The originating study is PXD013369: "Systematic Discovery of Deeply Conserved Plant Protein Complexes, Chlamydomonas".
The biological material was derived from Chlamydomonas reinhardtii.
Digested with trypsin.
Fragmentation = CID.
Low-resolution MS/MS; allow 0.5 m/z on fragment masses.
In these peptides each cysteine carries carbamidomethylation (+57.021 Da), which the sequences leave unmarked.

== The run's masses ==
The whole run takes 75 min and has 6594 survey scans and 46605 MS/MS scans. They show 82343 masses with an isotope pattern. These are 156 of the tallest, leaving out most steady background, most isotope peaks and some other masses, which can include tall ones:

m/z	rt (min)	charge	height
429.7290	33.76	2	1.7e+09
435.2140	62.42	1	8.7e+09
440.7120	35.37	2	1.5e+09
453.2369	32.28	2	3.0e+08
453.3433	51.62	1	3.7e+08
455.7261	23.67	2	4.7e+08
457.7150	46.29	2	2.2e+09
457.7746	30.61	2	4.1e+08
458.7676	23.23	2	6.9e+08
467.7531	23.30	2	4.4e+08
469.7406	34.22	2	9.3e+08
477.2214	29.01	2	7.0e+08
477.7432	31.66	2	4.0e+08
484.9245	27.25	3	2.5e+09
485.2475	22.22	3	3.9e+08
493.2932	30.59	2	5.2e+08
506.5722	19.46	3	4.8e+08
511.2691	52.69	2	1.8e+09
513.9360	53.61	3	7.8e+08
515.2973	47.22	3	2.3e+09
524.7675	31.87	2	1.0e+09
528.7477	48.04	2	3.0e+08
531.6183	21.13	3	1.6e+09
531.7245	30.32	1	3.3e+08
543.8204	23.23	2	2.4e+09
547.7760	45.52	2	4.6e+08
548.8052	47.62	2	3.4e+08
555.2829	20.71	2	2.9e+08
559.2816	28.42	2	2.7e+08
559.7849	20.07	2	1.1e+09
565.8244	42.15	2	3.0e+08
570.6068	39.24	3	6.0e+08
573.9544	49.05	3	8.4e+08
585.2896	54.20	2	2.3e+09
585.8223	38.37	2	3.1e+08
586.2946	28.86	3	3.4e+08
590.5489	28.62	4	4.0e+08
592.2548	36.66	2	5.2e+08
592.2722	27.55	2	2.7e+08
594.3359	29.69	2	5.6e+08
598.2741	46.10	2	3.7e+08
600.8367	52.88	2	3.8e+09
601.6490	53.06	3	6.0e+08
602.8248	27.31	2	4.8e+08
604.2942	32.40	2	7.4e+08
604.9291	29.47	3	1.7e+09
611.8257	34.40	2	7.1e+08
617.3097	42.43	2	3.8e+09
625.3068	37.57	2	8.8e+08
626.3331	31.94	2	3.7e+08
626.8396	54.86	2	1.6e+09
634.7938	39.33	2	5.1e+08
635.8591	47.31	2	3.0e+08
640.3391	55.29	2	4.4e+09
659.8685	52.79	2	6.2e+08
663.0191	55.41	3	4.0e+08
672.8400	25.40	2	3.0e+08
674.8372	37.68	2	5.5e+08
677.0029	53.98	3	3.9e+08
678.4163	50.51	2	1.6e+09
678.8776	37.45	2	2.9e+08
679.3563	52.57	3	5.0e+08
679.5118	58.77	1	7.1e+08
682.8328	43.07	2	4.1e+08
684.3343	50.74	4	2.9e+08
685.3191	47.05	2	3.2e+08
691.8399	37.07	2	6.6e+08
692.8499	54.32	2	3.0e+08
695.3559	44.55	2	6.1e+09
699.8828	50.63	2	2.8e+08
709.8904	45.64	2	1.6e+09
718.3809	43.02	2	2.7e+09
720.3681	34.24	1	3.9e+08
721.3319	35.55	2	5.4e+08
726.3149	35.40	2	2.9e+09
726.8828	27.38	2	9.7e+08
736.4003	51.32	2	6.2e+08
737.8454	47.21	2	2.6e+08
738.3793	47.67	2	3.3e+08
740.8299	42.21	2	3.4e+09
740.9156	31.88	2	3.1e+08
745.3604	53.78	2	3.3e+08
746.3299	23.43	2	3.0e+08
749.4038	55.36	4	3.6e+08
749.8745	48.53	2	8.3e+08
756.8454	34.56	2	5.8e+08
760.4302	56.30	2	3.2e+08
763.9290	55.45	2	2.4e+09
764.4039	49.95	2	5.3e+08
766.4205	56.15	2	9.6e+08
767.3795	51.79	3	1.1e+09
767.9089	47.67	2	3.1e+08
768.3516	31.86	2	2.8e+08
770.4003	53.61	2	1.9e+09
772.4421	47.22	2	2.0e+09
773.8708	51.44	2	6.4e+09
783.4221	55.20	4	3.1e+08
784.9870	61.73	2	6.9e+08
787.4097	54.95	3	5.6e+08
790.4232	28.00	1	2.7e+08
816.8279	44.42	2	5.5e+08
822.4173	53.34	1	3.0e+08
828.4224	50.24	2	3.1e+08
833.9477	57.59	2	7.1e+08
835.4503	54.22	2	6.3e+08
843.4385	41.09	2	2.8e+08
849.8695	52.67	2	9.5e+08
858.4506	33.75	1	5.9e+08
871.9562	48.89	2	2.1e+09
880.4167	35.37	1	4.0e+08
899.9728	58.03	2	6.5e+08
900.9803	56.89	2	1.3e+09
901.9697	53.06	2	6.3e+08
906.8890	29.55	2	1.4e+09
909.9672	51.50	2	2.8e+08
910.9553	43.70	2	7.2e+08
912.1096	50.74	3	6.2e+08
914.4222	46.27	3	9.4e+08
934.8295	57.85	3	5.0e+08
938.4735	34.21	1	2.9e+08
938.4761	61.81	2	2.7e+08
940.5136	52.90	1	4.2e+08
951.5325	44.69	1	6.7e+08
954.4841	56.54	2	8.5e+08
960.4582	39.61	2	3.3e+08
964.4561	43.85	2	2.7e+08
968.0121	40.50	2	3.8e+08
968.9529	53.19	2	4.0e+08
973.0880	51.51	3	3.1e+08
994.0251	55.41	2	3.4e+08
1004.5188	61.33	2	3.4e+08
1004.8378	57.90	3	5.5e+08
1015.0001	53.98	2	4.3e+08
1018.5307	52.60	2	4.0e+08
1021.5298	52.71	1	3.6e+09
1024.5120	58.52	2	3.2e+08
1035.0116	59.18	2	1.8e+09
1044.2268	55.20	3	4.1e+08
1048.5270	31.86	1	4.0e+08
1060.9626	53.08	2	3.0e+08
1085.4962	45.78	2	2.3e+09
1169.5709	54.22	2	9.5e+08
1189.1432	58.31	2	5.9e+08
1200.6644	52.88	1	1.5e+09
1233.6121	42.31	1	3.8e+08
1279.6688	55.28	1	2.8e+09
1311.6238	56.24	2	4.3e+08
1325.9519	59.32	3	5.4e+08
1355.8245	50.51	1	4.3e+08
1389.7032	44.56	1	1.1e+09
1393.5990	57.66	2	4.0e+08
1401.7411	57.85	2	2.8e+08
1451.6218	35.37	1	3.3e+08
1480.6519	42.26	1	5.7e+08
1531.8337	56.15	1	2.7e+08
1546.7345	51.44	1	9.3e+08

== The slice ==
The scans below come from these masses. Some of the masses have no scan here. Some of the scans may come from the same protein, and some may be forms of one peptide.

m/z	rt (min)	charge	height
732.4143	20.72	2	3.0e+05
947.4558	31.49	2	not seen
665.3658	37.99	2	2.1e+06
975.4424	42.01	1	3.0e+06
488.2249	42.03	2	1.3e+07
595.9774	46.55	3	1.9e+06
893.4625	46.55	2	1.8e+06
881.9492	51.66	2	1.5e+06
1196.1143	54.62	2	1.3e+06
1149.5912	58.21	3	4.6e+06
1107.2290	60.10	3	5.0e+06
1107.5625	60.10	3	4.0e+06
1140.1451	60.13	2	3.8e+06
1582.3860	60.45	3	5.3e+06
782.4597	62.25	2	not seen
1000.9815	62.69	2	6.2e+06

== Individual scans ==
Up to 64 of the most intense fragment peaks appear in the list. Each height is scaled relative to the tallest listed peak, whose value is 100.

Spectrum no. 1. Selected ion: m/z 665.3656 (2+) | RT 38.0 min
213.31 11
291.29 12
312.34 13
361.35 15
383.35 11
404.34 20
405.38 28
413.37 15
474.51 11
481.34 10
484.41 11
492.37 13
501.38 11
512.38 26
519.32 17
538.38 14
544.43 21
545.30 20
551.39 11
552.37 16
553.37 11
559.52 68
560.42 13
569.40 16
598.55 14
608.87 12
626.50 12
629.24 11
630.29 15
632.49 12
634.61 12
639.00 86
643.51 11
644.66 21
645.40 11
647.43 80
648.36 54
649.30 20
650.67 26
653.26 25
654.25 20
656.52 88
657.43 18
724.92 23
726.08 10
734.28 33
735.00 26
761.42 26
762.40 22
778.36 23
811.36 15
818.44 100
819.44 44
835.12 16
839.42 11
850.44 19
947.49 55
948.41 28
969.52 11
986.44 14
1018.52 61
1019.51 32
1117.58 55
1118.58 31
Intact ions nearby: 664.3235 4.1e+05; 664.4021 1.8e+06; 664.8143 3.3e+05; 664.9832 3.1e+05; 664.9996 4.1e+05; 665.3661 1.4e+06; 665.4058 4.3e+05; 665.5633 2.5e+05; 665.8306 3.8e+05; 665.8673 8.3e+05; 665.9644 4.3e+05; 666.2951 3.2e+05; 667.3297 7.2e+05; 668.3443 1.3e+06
Candidate peptides:
  LVVAEGGEDVTLK - 99%
Annotated peaks: {"361.35": "y3", "761.42": "y7", "818.44": "y8", "947.49": "y9", "1018.52": "y10", "1117.58": "y11", "559.52": "y11^2", "608.87": "y12^2", "213.31": "b2", "312.34": "b3", "383.35": "b4", "512.38": "b5", "569.40": "b6", "626.50": "b7", "969.52": "b10", "551.39": "b6-H2O", "484.41": "a5", "656.52": "prec-H2O^2", "819.44": "y8 iso1", "948.41": "y9 iso1", "1019.51": "y10 iso1", "1118.58": "y11 iso1"}

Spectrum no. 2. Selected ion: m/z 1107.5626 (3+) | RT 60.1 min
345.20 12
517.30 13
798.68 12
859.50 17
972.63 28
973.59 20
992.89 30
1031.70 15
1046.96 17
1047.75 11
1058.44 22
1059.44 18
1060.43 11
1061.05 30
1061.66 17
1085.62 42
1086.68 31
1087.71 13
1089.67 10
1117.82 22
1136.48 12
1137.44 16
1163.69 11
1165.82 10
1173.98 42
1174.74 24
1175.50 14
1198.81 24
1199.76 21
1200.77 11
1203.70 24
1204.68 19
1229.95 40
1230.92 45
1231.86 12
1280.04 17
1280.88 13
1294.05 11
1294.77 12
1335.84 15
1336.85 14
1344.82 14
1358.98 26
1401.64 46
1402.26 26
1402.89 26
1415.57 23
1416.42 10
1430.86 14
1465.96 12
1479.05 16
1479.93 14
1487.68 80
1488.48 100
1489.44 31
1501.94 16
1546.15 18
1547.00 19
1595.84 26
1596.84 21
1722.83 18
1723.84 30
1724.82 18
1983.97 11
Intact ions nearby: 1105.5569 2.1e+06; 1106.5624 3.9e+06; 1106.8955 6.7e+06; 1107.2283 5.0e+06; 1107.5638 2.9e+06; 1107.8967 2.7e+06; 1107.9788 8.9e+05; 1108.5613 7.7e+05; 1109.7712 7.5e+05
Candidate peptides:
  NLDFLEEWRPFFQ[Deamidated]PYHLIIVQDGDPTK at M+2 - 90%
Annotated peaks: {"345.20": "y3", "517.30": "y5", "859.50": "y8", "972.63": "y9", "1085.62": "y10", "1198.81": "y11", "1335.84": "y12", "1595.84": "y14", "798.68": "y14^2", "1136.48": "y19^2", "1229.95": "y20^2", "1294.05": "y21^2", "1358.98": "y22^2", "1415.57": "y23^2", "1546.15": "y25^2", "1203.70": "b9", "1723.84": "b13", "1983.97": "b15", "1061.05": "b16^2", "1117.82": "b17^2", "1173.98": "b18^2", "1230.92": "b19^2", "1280.04": "b20^2", "1401.64": "b22^2", "1487.68": "b24^2", "992.89": "b15^2 or y24^3", "1058.44": "b26^3 or y18^2", "973.59": "y9 iso1", "1086.68": "y10 iso1", "1199.76": "y11 iso1", "1204.68": "b9 iso1", "1336.85": "y12 iso1", "1596.84": "y14 iso1"}

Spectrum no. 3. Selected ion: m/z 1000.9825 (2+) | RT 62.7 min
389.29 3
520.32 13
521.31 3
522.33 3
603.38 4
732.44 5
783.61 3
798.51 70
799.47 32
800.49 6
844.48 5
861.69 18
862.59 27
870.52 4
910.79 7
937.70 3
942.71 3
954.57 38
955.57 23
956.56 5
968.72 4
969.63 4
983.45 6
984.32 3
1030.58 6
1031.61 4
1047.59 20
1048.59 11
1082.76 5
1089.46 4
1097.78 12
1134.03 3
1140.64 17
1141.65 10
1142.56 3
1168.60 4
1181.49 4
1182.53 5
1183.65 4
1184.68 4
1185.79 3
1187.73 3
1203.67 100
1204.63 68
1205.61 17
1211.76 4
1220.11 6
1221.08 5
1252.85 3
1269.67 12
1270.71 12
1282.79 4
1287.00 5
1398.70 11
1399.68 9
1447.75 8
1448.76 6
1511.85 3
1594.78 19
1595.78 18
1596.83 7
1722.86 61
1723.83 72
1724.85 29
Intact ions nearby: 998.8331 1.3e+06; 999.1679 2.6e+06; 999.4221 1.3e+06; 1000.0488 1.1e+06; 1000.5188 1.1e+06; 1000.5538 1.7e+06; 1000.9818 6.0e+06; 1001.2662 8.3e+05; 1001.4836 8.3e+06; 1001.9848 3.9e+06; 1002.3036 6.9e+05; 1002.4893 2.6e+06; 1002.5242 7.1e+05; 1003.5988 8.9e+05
Candidate peptides:
  NLDFLEEWRPFFQPY - 99%
Annotated peaks: {"798.51": "y6", "954.57": "y7", "1140.64": "y8", "1269.67": "y9", "1398.70": "y10", "1511.85": "y11", "603.38": "b5", "732.44": "b6", "1047.59": "b8", "1203.67": "b9", "1447.75": "b11", "1594.78": "b12", "1722.86": "b13", "389.29": "y3-H2O", "844.48": "b7-NH3", "1030.58": "b8-NH3", "1282.79": "b10-H2O", "799.47": "y6 iso1", "955.57": "y7 iso1", "1031.61": "b8-NH3 iso1", "1048.59": "b8 iso1", "1141.65": "y8 iso1", "1204.63": "b9 iso1", "1270.71": "y9 iso1", "1399.68": "y10 iso1", "1448.76": "b11 iso1", "1595.78": "b12 iso1", "1723.83": "b13 iso1"}

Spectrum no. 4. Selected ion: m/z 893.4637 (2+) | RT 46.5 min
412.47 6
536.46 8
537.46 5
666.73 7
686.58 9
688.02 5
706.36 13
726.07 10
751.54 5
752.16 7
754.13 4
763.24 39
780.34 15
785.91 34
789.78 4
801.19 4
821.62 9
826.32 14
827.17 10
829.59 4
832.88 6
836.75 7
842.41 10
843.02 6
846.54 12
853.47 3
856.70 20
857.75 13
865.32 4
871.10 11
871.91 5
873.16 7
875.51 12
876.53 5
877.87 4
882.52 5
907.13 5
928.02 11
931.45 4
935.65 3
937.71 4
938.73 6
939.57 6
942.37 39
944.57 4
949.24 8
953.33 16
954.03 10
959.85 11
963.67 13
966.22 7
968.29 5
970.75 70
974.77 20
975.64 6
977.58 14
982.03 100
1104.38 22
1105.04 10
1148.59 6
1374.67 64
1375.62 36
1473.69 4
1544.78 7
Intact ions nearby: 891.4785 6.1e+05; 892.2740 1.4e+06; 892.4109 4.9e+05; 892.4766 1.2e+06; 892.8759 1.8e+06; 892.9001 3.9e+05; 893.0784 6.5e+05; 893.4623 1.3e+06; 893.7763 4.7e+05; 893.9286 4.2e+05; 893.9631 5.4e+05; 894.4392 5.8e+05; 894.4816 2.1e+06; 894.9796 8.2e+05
Candidate peptides:
  KIAVPEGFSYELYNR - 90%
Annotated peaks: {"944.57": "y7", "1148.59": "y9", "1374.67": "y11", "688.02": "y11^2", "1473.69": "y12", "1544.78": "y13", "829.59": "y14^2", "412.47": "b4", "842.41": "b8", "1375.62": "y11 iso1"}

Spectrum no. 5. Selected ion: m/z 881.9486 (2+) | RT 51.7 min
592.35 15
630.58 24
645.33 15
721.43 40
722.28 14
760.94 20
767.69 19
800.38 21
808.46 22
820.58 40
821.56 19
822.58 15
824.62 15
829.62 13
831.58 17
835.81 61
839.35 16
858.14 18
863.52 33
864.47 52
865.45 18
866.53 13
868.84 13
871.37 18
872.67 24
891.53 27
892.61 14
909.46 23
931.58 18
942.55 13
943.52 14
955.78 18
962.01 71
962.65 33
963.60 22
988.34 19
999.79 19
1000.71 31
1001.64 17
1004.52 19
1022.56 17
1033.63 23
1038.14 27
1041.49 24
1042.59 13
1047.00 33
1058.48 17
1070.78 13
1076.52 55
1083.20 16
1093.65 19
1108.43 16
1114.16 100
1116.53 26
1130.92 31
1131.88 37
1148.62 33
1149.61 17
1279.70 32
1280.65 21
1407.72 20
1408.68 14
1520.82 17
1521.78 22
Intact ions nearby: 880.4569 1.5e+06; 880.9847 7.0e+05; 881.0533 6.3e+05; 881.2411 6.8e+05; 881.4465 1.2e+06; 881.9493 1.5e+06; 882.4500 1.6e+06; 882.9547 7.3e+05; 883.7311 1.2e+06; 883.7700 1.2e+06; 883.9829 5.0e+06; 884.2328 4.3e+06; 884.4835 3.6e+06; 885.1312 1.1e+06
Candidate peptides:
  LQLQMDAAAVEMSNLK at M+1 - 99%
Annotated peaks: {"592.35": "y5", "721.43": "y6", "820.58": "y7", "891.53": "y8", "962.65": "y9", "1033.63": "y10", "1148.62": "y11", "1279.70": "y12", "1407.72": "y13", "1520.82": "y14", "760.94": "y14^2", "800.38": "b7", "871.37": "b8", "942.55": "b9", "1041.49": "b10", "872.67": "prec-H2O^2", "722.28": "y6 iso1", "821.56": "y7 iso1", "892.61": "y8 iso1", "963.60": "y9 iso1", "1042.59": "b10 iso1", "1149.61": "y11 iso1", "1280.65": "y12 iso1", "1408.68": "y13 iso1"}

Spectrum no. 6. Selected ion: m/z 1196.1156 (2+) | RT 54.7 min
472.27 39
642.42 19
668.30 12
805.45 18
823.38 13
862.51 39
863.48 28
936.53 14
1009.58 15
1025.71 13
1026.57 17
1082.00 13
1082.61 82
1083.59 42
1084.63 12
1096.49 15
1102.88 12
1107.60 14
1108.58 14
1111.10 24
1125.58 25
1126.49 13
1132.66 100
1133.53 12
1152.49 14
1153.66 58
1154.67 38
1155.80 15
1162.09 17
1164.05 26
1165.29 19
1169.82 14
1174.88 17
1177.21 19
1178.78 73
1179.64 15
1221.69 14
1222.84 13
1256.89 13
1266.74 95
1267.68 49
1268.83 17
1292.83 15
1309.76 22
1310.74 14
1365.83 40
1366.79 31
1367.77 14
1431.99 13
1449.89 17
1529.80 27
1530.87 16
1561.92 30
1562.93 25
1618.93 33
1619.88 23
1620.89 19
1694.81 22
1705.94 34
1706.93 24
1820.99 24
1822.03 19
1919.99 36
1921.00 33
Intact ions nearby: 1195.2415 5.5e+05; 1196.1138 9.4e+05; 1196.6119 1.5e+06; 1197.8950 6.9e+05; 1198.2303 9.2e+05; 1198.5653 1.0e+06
Candidate peptides:
  QVEDVDSGPVVLAGYGYGLPISR - 99%
Annotated peaks: {"642.42": "y6", "805.45": "y7", "862.51": "y8", "1025.71": "y9", "1082.61": "y10", "1153.66": "y11", "1266.74": "y12", "1365.83": "y13", "1561.92": "y15", "1618.93": "y16", "1705.94": "y17", "1820.99": "y18", "1026.57": "b10", "1125.58": "b11", "1309.76": "b13", "1529.80": "b15", "668.30": "b6-H2O", "1009.58": "b10-NH3", "1107.60": "b11-H2O", "1108.58": "b11-NH3", "1221.69": "b12-NH3", "472.27": "b4 or y4", "1919.99": "y19 or b19", "863.48": "y8 iso1", "1083.59": "y10 iso1", "1126.49": "b11 iso1", "1154.67": "y11 iso1", "1222.84": "b12-NH3 iso1", "1267.68": "y12 iso1", "1310.74": "b13 iso1", "1530.87": "b15 iso1", "1562.93": "y15 iso1", "1619.88": "y16 iso1", "1706.93": "y17 iso1", "1822.03": "y18 iso1"}

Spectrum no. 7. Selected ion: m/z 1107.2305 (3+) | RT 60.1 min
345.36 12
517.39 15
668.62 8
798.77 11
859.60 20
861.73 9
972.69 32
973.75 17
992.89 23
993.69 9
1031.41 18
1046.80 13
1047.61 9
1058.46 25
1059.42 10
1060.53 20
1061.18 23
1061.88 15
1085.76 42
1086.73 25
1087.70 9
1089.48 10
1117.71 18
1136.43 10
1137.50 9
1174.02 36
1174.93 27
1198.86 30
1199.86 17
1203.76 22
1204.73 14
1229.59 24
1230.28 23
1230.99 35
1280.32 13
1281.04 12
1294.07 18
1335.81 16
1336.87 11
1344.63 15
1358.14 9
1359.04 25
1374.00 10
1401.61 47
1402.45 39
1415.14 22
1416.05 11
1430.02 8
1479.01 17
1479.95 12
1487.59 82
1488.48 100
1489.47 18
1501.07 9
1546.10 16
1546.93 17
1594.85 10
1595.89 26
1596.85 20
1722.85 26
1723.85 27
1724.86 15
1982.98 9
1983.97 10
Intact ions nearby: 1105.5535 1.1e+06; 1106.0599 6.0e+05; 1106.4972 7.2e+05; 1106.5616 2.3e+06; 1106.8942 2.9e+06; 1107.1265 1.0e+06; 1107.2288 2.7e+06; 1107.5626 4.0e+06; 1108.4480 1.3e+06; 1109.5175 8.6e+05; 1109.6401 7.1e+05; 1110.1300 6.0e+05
Candidate peptides:
  NLDFLEEWRPFFQ[Deamidated]PYHLIIVQDGDPTK at M+1 - 85%
Annotated peaks: {"345.36": "y3", "517.39": "y5", "859.60": "y8", "972.69": "y9", "1085.76": "y10", "1198.86": "y11", "1335.81": "y12", "668.62": "y12^2", "1595.89": "y14", "798.77": "y14^2", "1359.04": "y22^2", "1031.41": "y25^3", "1203.76": "b9", "1594.85": "b12", "1061.18": "b16^2", "1117.71": "b17^2", "1174.02": "b18^2", "1230.99": "b19^2", "1280.32": "b20^2", "1344.63": "b21^2", "1401.61": "b22^2", "1487.59": "b24^2", "1479.01": "b24-H2O^2", "1058.46": "b26^3 or y18^2", "973.75": "y9 iso1", "1086.73": "y10 iso1", "1199.86": "y11 iso1", "1204.73": "b9 iso1", "1336.87": "y12 iso1", "1596.85": "y14 iso1"}

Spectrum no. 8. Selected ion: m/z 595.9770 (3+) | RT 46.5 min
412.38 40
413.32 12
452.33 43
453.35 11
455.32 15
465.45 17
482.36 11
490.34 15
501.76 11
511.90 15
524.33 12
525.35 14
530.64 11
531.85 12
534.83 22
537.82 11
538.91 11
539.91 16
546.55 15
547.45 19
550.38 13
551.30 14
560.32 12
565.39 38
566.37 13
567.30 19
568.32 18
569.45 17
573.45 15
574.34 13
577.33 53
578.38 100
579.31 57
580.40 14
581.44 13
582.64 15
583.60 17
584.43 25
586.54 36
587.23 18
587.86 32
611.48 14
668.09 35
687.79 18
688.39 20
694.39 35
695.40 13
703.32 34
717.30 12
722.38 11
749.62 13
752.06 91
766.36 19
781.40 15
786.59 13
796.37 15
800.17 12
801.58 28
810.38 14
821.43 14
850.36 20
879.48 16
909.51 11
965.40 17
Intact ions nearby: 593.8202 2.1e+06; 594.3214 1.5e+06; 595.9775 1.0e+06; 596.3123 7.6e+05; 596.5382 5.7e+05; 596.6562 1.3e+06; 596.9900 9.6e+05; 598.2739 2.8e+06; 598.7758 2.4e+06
Candidate peptides:
  KIAVPEGFSYELYNR - 99%
Annotated peaks: {"452.33": "y3", "565.39": "y4", "694.39": "y5", "546.55": "y8^2", "412.38": "b4", "465.45": "b9^2", "611.48": "b11^2", "668.09": "b12^2", "749.62": "b13^2", "413.32": "b4 iso1", "453.35": "y3 iso1", "566.37": "y4 iso1"}

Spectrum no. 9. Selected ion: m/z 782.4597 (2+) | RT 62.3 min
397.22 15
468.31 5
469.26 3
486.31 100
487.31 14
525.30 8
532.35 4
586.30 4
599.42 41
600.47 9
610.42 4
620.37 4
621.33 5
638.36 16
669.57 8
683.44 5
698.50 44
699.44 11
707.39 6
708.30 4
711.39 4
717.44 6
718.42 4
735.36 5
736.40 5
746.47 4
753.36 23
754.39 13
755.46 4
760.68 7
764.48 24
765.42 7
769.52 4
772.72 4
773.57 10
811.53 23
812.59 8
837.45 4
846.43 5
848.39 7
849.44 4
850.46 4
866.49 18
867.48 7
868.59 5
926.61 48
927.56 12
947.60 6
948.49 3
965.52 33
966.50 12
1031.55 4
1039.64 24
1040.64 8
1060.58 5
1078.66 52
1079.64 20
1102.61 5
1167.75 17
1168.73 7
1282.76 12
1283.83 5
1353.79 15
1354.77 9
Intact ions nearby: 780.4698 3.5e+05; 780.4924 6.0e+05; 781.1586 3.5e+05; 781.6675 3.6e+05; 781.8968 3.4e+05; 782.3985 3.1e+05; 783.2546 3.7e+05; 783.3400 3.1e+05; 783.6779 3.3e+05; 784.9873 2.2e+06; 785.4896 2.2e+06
Candidate peptides:
  PLADQLDIVIPTIR - 99%
Annotated peaks: {"486.31": "y4", "599.42": "y5", "698.50": "y6", "811.53": "y7", "926.61": "y8", "1039.64": "y9", "1167.75": "y10", "1282.76": "y11", "1353.79": "y12", "397.22": "b4", "525.30": "b5", "638.36": "b6", "753.36": "b7", "866.49": "b8", "965.52": "b9", "1078.66": "b10", "468.31": "y4-H2O", "620.37": "b6-H2O", "621.33": "b6-NH3", "735.36": "b7-H2O", "848.39": "b8-H2O", "947.60": "b9-H2O", "1060.58": "b10-H2O", "610.42": "a6", "773.57": "prec-H2O^2", "487.31": "y4 iso1", "600.47": "y5 iso1", "699.44": "y6 iso1", "754.39": "b7 iso1", "812.59": "y7 iso1", "867.48": "b8 iso1", "927.56": "y8 iso1", "966.50": "b9 iso1", "1040.64": "y9 iso1", "1079.64": "b10 iso1", "1168.73": "y10 iso1", "1283.83": "y11 iso1", "1354.77": "y12 iso1"}

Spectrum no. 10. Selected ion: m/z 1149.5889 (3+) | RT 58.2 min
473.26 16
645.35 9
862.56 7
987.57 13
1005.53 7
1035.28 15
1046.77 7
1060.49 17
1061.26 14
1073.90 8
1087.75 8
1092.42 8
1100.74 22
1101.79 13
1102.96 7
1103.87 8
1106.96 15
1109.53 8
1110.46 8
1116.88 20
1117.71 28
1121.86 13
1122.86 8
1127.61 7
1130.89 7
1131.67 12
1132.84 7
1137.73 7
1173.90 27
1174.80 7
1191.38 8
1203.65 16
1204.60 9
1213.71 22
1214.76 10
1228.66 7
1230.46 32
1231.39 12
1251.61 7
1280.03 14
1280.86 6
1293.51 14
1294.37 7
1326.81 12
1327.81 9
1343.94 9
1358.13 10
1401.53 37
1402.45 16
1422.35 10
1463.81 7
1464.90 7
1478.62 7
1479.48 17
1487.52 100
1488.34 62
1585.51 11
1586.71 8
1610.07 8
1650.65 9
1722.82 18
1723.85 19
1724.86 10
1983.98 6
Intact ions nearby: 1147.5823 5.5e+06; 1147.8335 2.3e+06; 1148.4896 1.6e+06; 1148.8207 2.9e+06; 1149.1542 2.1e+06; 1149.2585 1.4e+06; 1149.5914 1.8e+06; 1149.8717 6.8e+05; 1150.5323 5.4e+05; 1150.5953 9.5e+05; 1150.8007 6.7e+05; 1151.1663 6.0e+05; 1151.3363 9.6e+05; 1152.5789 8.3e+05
Candidate peptides:
  NLDFLEEWRPFFQPYHLIIVQDGDPTKK at M+1 - 55%
  NLDFLEEWRPFFQ[Deamidated]PYHLIIVQDGDPTKK - 30%
  N[Deamidated]LDFLEEWRPFFQPYHLIIVQDGDPTKK - 10%
Annotated peaks under the best match: {"645.35": "y6", "987.57": "y9", "1213.71": "y11", "1326.81": "y12", "1463.81": "y13", "1293.51": "y21^2", "1358.13": "y22^2", "1422.35": "y23^2", "1035.28": "y25^3", "1610.07": "y26^2", "1203.65": "b9", "1722.82": "b13", "1060.49": "b16^2", "1173.90": "b18^2", "1230.46": "b19^2", "1280.03": "b20^2", "1343.94": "b21^2", "1401.53": "b22^2", "1487.52": "b24^2", "1650.65": "b27^2", "1191.38": "y20-H2O^2", "473.26": "y4 or b4-NH3", "1100.74": "y10 or b27^3", "1204.60": "b9 iso1", "1214.76": "y11 iso1", "1327.81": "y12 iso1", "1464.90": "y13 iso1", "1723.85": "b13 iso1"}

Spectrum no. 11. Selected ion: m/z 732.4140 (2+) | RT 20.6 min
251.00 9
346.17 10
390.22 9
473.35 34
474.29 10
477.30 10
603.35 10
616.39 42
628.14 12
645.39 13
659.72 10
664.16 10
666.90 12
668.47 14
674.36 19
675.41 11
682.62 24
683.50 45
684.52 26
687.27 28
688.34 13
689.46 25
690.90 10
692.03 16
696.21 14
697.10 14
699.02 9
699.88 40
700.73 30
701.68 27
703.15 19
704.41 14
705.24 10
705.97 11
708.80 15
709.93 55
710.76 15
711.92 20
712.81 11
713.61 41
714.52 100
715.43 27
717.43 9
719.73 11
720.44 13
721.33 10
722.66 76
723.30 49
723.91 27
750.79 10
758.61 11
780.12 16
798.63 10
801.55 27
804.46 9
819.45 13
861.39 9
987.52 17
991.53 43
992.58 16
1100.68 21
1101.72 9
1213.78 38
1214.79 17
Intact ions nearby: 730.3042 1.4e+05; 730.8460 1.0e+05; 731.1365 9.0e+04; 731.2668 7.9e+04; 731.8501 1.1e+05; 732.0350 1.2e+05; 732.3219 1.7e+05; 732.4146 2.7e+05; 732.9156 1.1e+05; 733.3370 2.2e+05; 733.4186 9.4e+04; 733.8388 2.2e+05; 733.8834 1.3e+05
Candidate peptides:
  HLIIVQDGDPTKK - 99%
Annotated peaks: {"473.35": "y4", "645.39": "y6", "987.52": "y9", "1100.68": "y10", "1213.78": "y11", "664.16": "y12^2", "477.30": "b4", "704.41": "b6", "819.45": "b7", "991.53": "b9", "346.17": "b3-H2O", "801.55": "b7-H2O", "723.30": "prec-H2O^2", "474.29": "y4 iso1", "992.58": "b9 iso1", "1101.72": "y10 iso1", "1214.79": "y11 iso1"}

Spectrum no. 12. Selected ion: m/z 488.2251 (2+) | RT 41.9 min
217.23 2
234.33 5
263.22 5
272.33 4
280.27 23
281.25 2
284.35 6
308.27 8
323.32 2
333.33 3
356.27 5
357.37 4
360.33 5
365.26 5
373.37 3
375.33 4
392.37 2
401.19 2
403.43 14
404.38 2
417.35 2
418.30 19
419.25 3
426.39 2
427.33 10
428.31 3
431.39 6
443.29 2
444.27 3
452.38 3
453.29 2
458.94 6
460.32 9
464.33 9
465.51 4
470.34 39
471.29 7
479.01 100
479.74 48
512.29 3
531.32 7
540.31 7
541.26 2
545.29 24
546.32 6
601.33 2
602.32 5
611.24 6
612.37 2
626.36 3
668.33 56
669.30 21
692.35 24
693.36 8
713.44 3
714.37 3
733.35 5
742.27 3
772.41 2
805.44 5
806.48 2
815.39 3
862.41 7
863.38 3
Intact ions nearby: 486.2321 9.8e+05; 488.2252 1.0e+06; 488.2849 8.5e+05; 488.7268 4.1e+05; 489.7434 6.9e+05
Candidate peptides:
  CFGFMVSK - 99%
Annotated peaks: {"333.33": "y3", "464.33": "y4", "668.33": "y6", "815.39": "y7", "308.27": "b2", "365.26": "b3", "512.29": "b4", "742.27": "b6", "280.27": "a2", "479.01": "prec-H2O^2", "465.51": "y4 iso1", "669.30": "y6 iso1"}

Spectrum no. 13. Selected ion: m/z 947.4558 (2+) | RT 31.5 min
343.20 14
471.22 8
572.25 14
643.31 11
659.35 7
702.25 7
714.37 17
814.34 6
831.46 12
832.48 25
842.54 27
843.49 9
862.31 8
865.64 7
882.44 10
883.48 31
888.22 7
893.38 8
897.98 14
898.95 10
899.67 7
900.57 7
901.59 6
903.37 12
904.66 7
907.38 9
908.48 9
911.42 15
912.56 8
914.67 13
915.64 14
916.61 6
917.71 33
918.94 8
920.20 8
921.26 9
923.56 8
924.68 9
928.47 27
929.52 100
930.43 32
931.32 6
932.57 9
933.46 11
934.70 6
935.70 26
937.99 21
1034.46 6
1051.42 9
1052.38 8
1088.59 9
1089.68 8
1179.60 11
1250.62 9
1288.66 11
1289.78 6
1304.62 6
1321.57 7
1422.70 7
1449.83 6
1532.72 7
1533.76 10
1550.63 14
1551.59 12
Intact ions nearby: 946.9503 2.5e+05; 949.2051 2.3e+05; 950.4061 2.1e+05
Candidate peptides:
  SGVNSCSLM[Oxidation]VQAATQPAR at M+1 - 99%
Annotated peaks: {"343.20": "y3", "471.22": "y4", "572.25": "y5", "643.31": "y6", "714.37": "y7", "842.54": "y8", "1088.59": "y10", "1288.66": "y12", "903.37": "y17^2", "1051.42": "b10", "1179.60": "b11", "1250.62": "b12", "1321.57": "b13", "1422.70": "b14", "1550.63": "b15", "923.56": "y9-H2O", "1034.46": "b10-NH3", "1304.62": "b13-NH3", "1532.72": "b15-H2O", "937.99": "prec-H2O^2", "843.49": "y8 iso1", "1052.38": "b10 iso1", "1089.68": "y10 iso1", "1289.78": "y12 iso1", "1551.59": "b15 iso1"}

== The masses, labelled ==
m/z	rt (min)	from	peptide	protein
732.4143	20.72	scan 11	HLIIVQDGDPTKK	EZY11
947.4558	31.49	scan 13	SGVNSCSLM[Oxidation]VQAATQPAR at M+1	GluTRBP
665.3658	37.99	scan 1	LVVAEGGEDVTLK	Protein-serine/threonine kinase (A8I520)
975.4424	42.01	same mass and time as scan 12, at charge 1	CFGFMVSK	EZY11
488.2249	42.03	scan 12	CFGFMVSK	EZY11
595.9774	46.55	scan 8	KIAVPEGFSYELYNR	EZY11
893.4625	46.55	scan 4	KIAVPEGFSYELYNR	EZY11
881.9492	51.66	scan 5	LQLQMDAAAVEMSNLK at M+1	GluTRBP
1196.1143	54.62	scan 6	QVEDVDSGPVVLAGYGYGLPISR	Protein-serine/threonine kinase (A8I520)
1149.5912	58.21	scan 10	NLDFLEEWRPFFQPYHLIIVQDGDPTKK at M+1 (uncertain)	EZY11
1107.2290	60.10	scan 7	NLDFLEEWRPFFQ[Deamidated]PYHLIIVQDGDPTK at M+1	EZY11
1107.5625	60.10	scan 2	NLDFLEEWRPFFQ[Deamidated]PYHLIIVQDGDPTK at M+2	EZY11
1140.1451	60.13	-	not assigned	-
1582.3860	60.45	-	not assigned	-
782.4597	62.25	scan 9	PLADQLDIVIPTIR	EZY11
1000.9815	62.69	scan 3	NLDFLEEWRPFFQPY	EZY11

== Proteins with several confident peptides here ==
- Scans 1 and 6: 2 peptides of Protein-serine/threonine kinase (CHLRE_05g241750v5, A8I520). These scans cover residues 298-310 and 342-364 of its 401 residues.
- Scans 2, 3, 4, 7, 8, 9, 10, 11 and 12: 7 peptides of UDP-arabinopyranose mutase (EZY11, A2PZC2). These scans cover residues 4-59 and 82-89 of its 344 residues.
- Scans 5 and 13: 2 peptides of Glutamyl-tRNA reductase binding protein (GluTRBP, E9N731). These scans cover residues 102-135 of its 298 residues.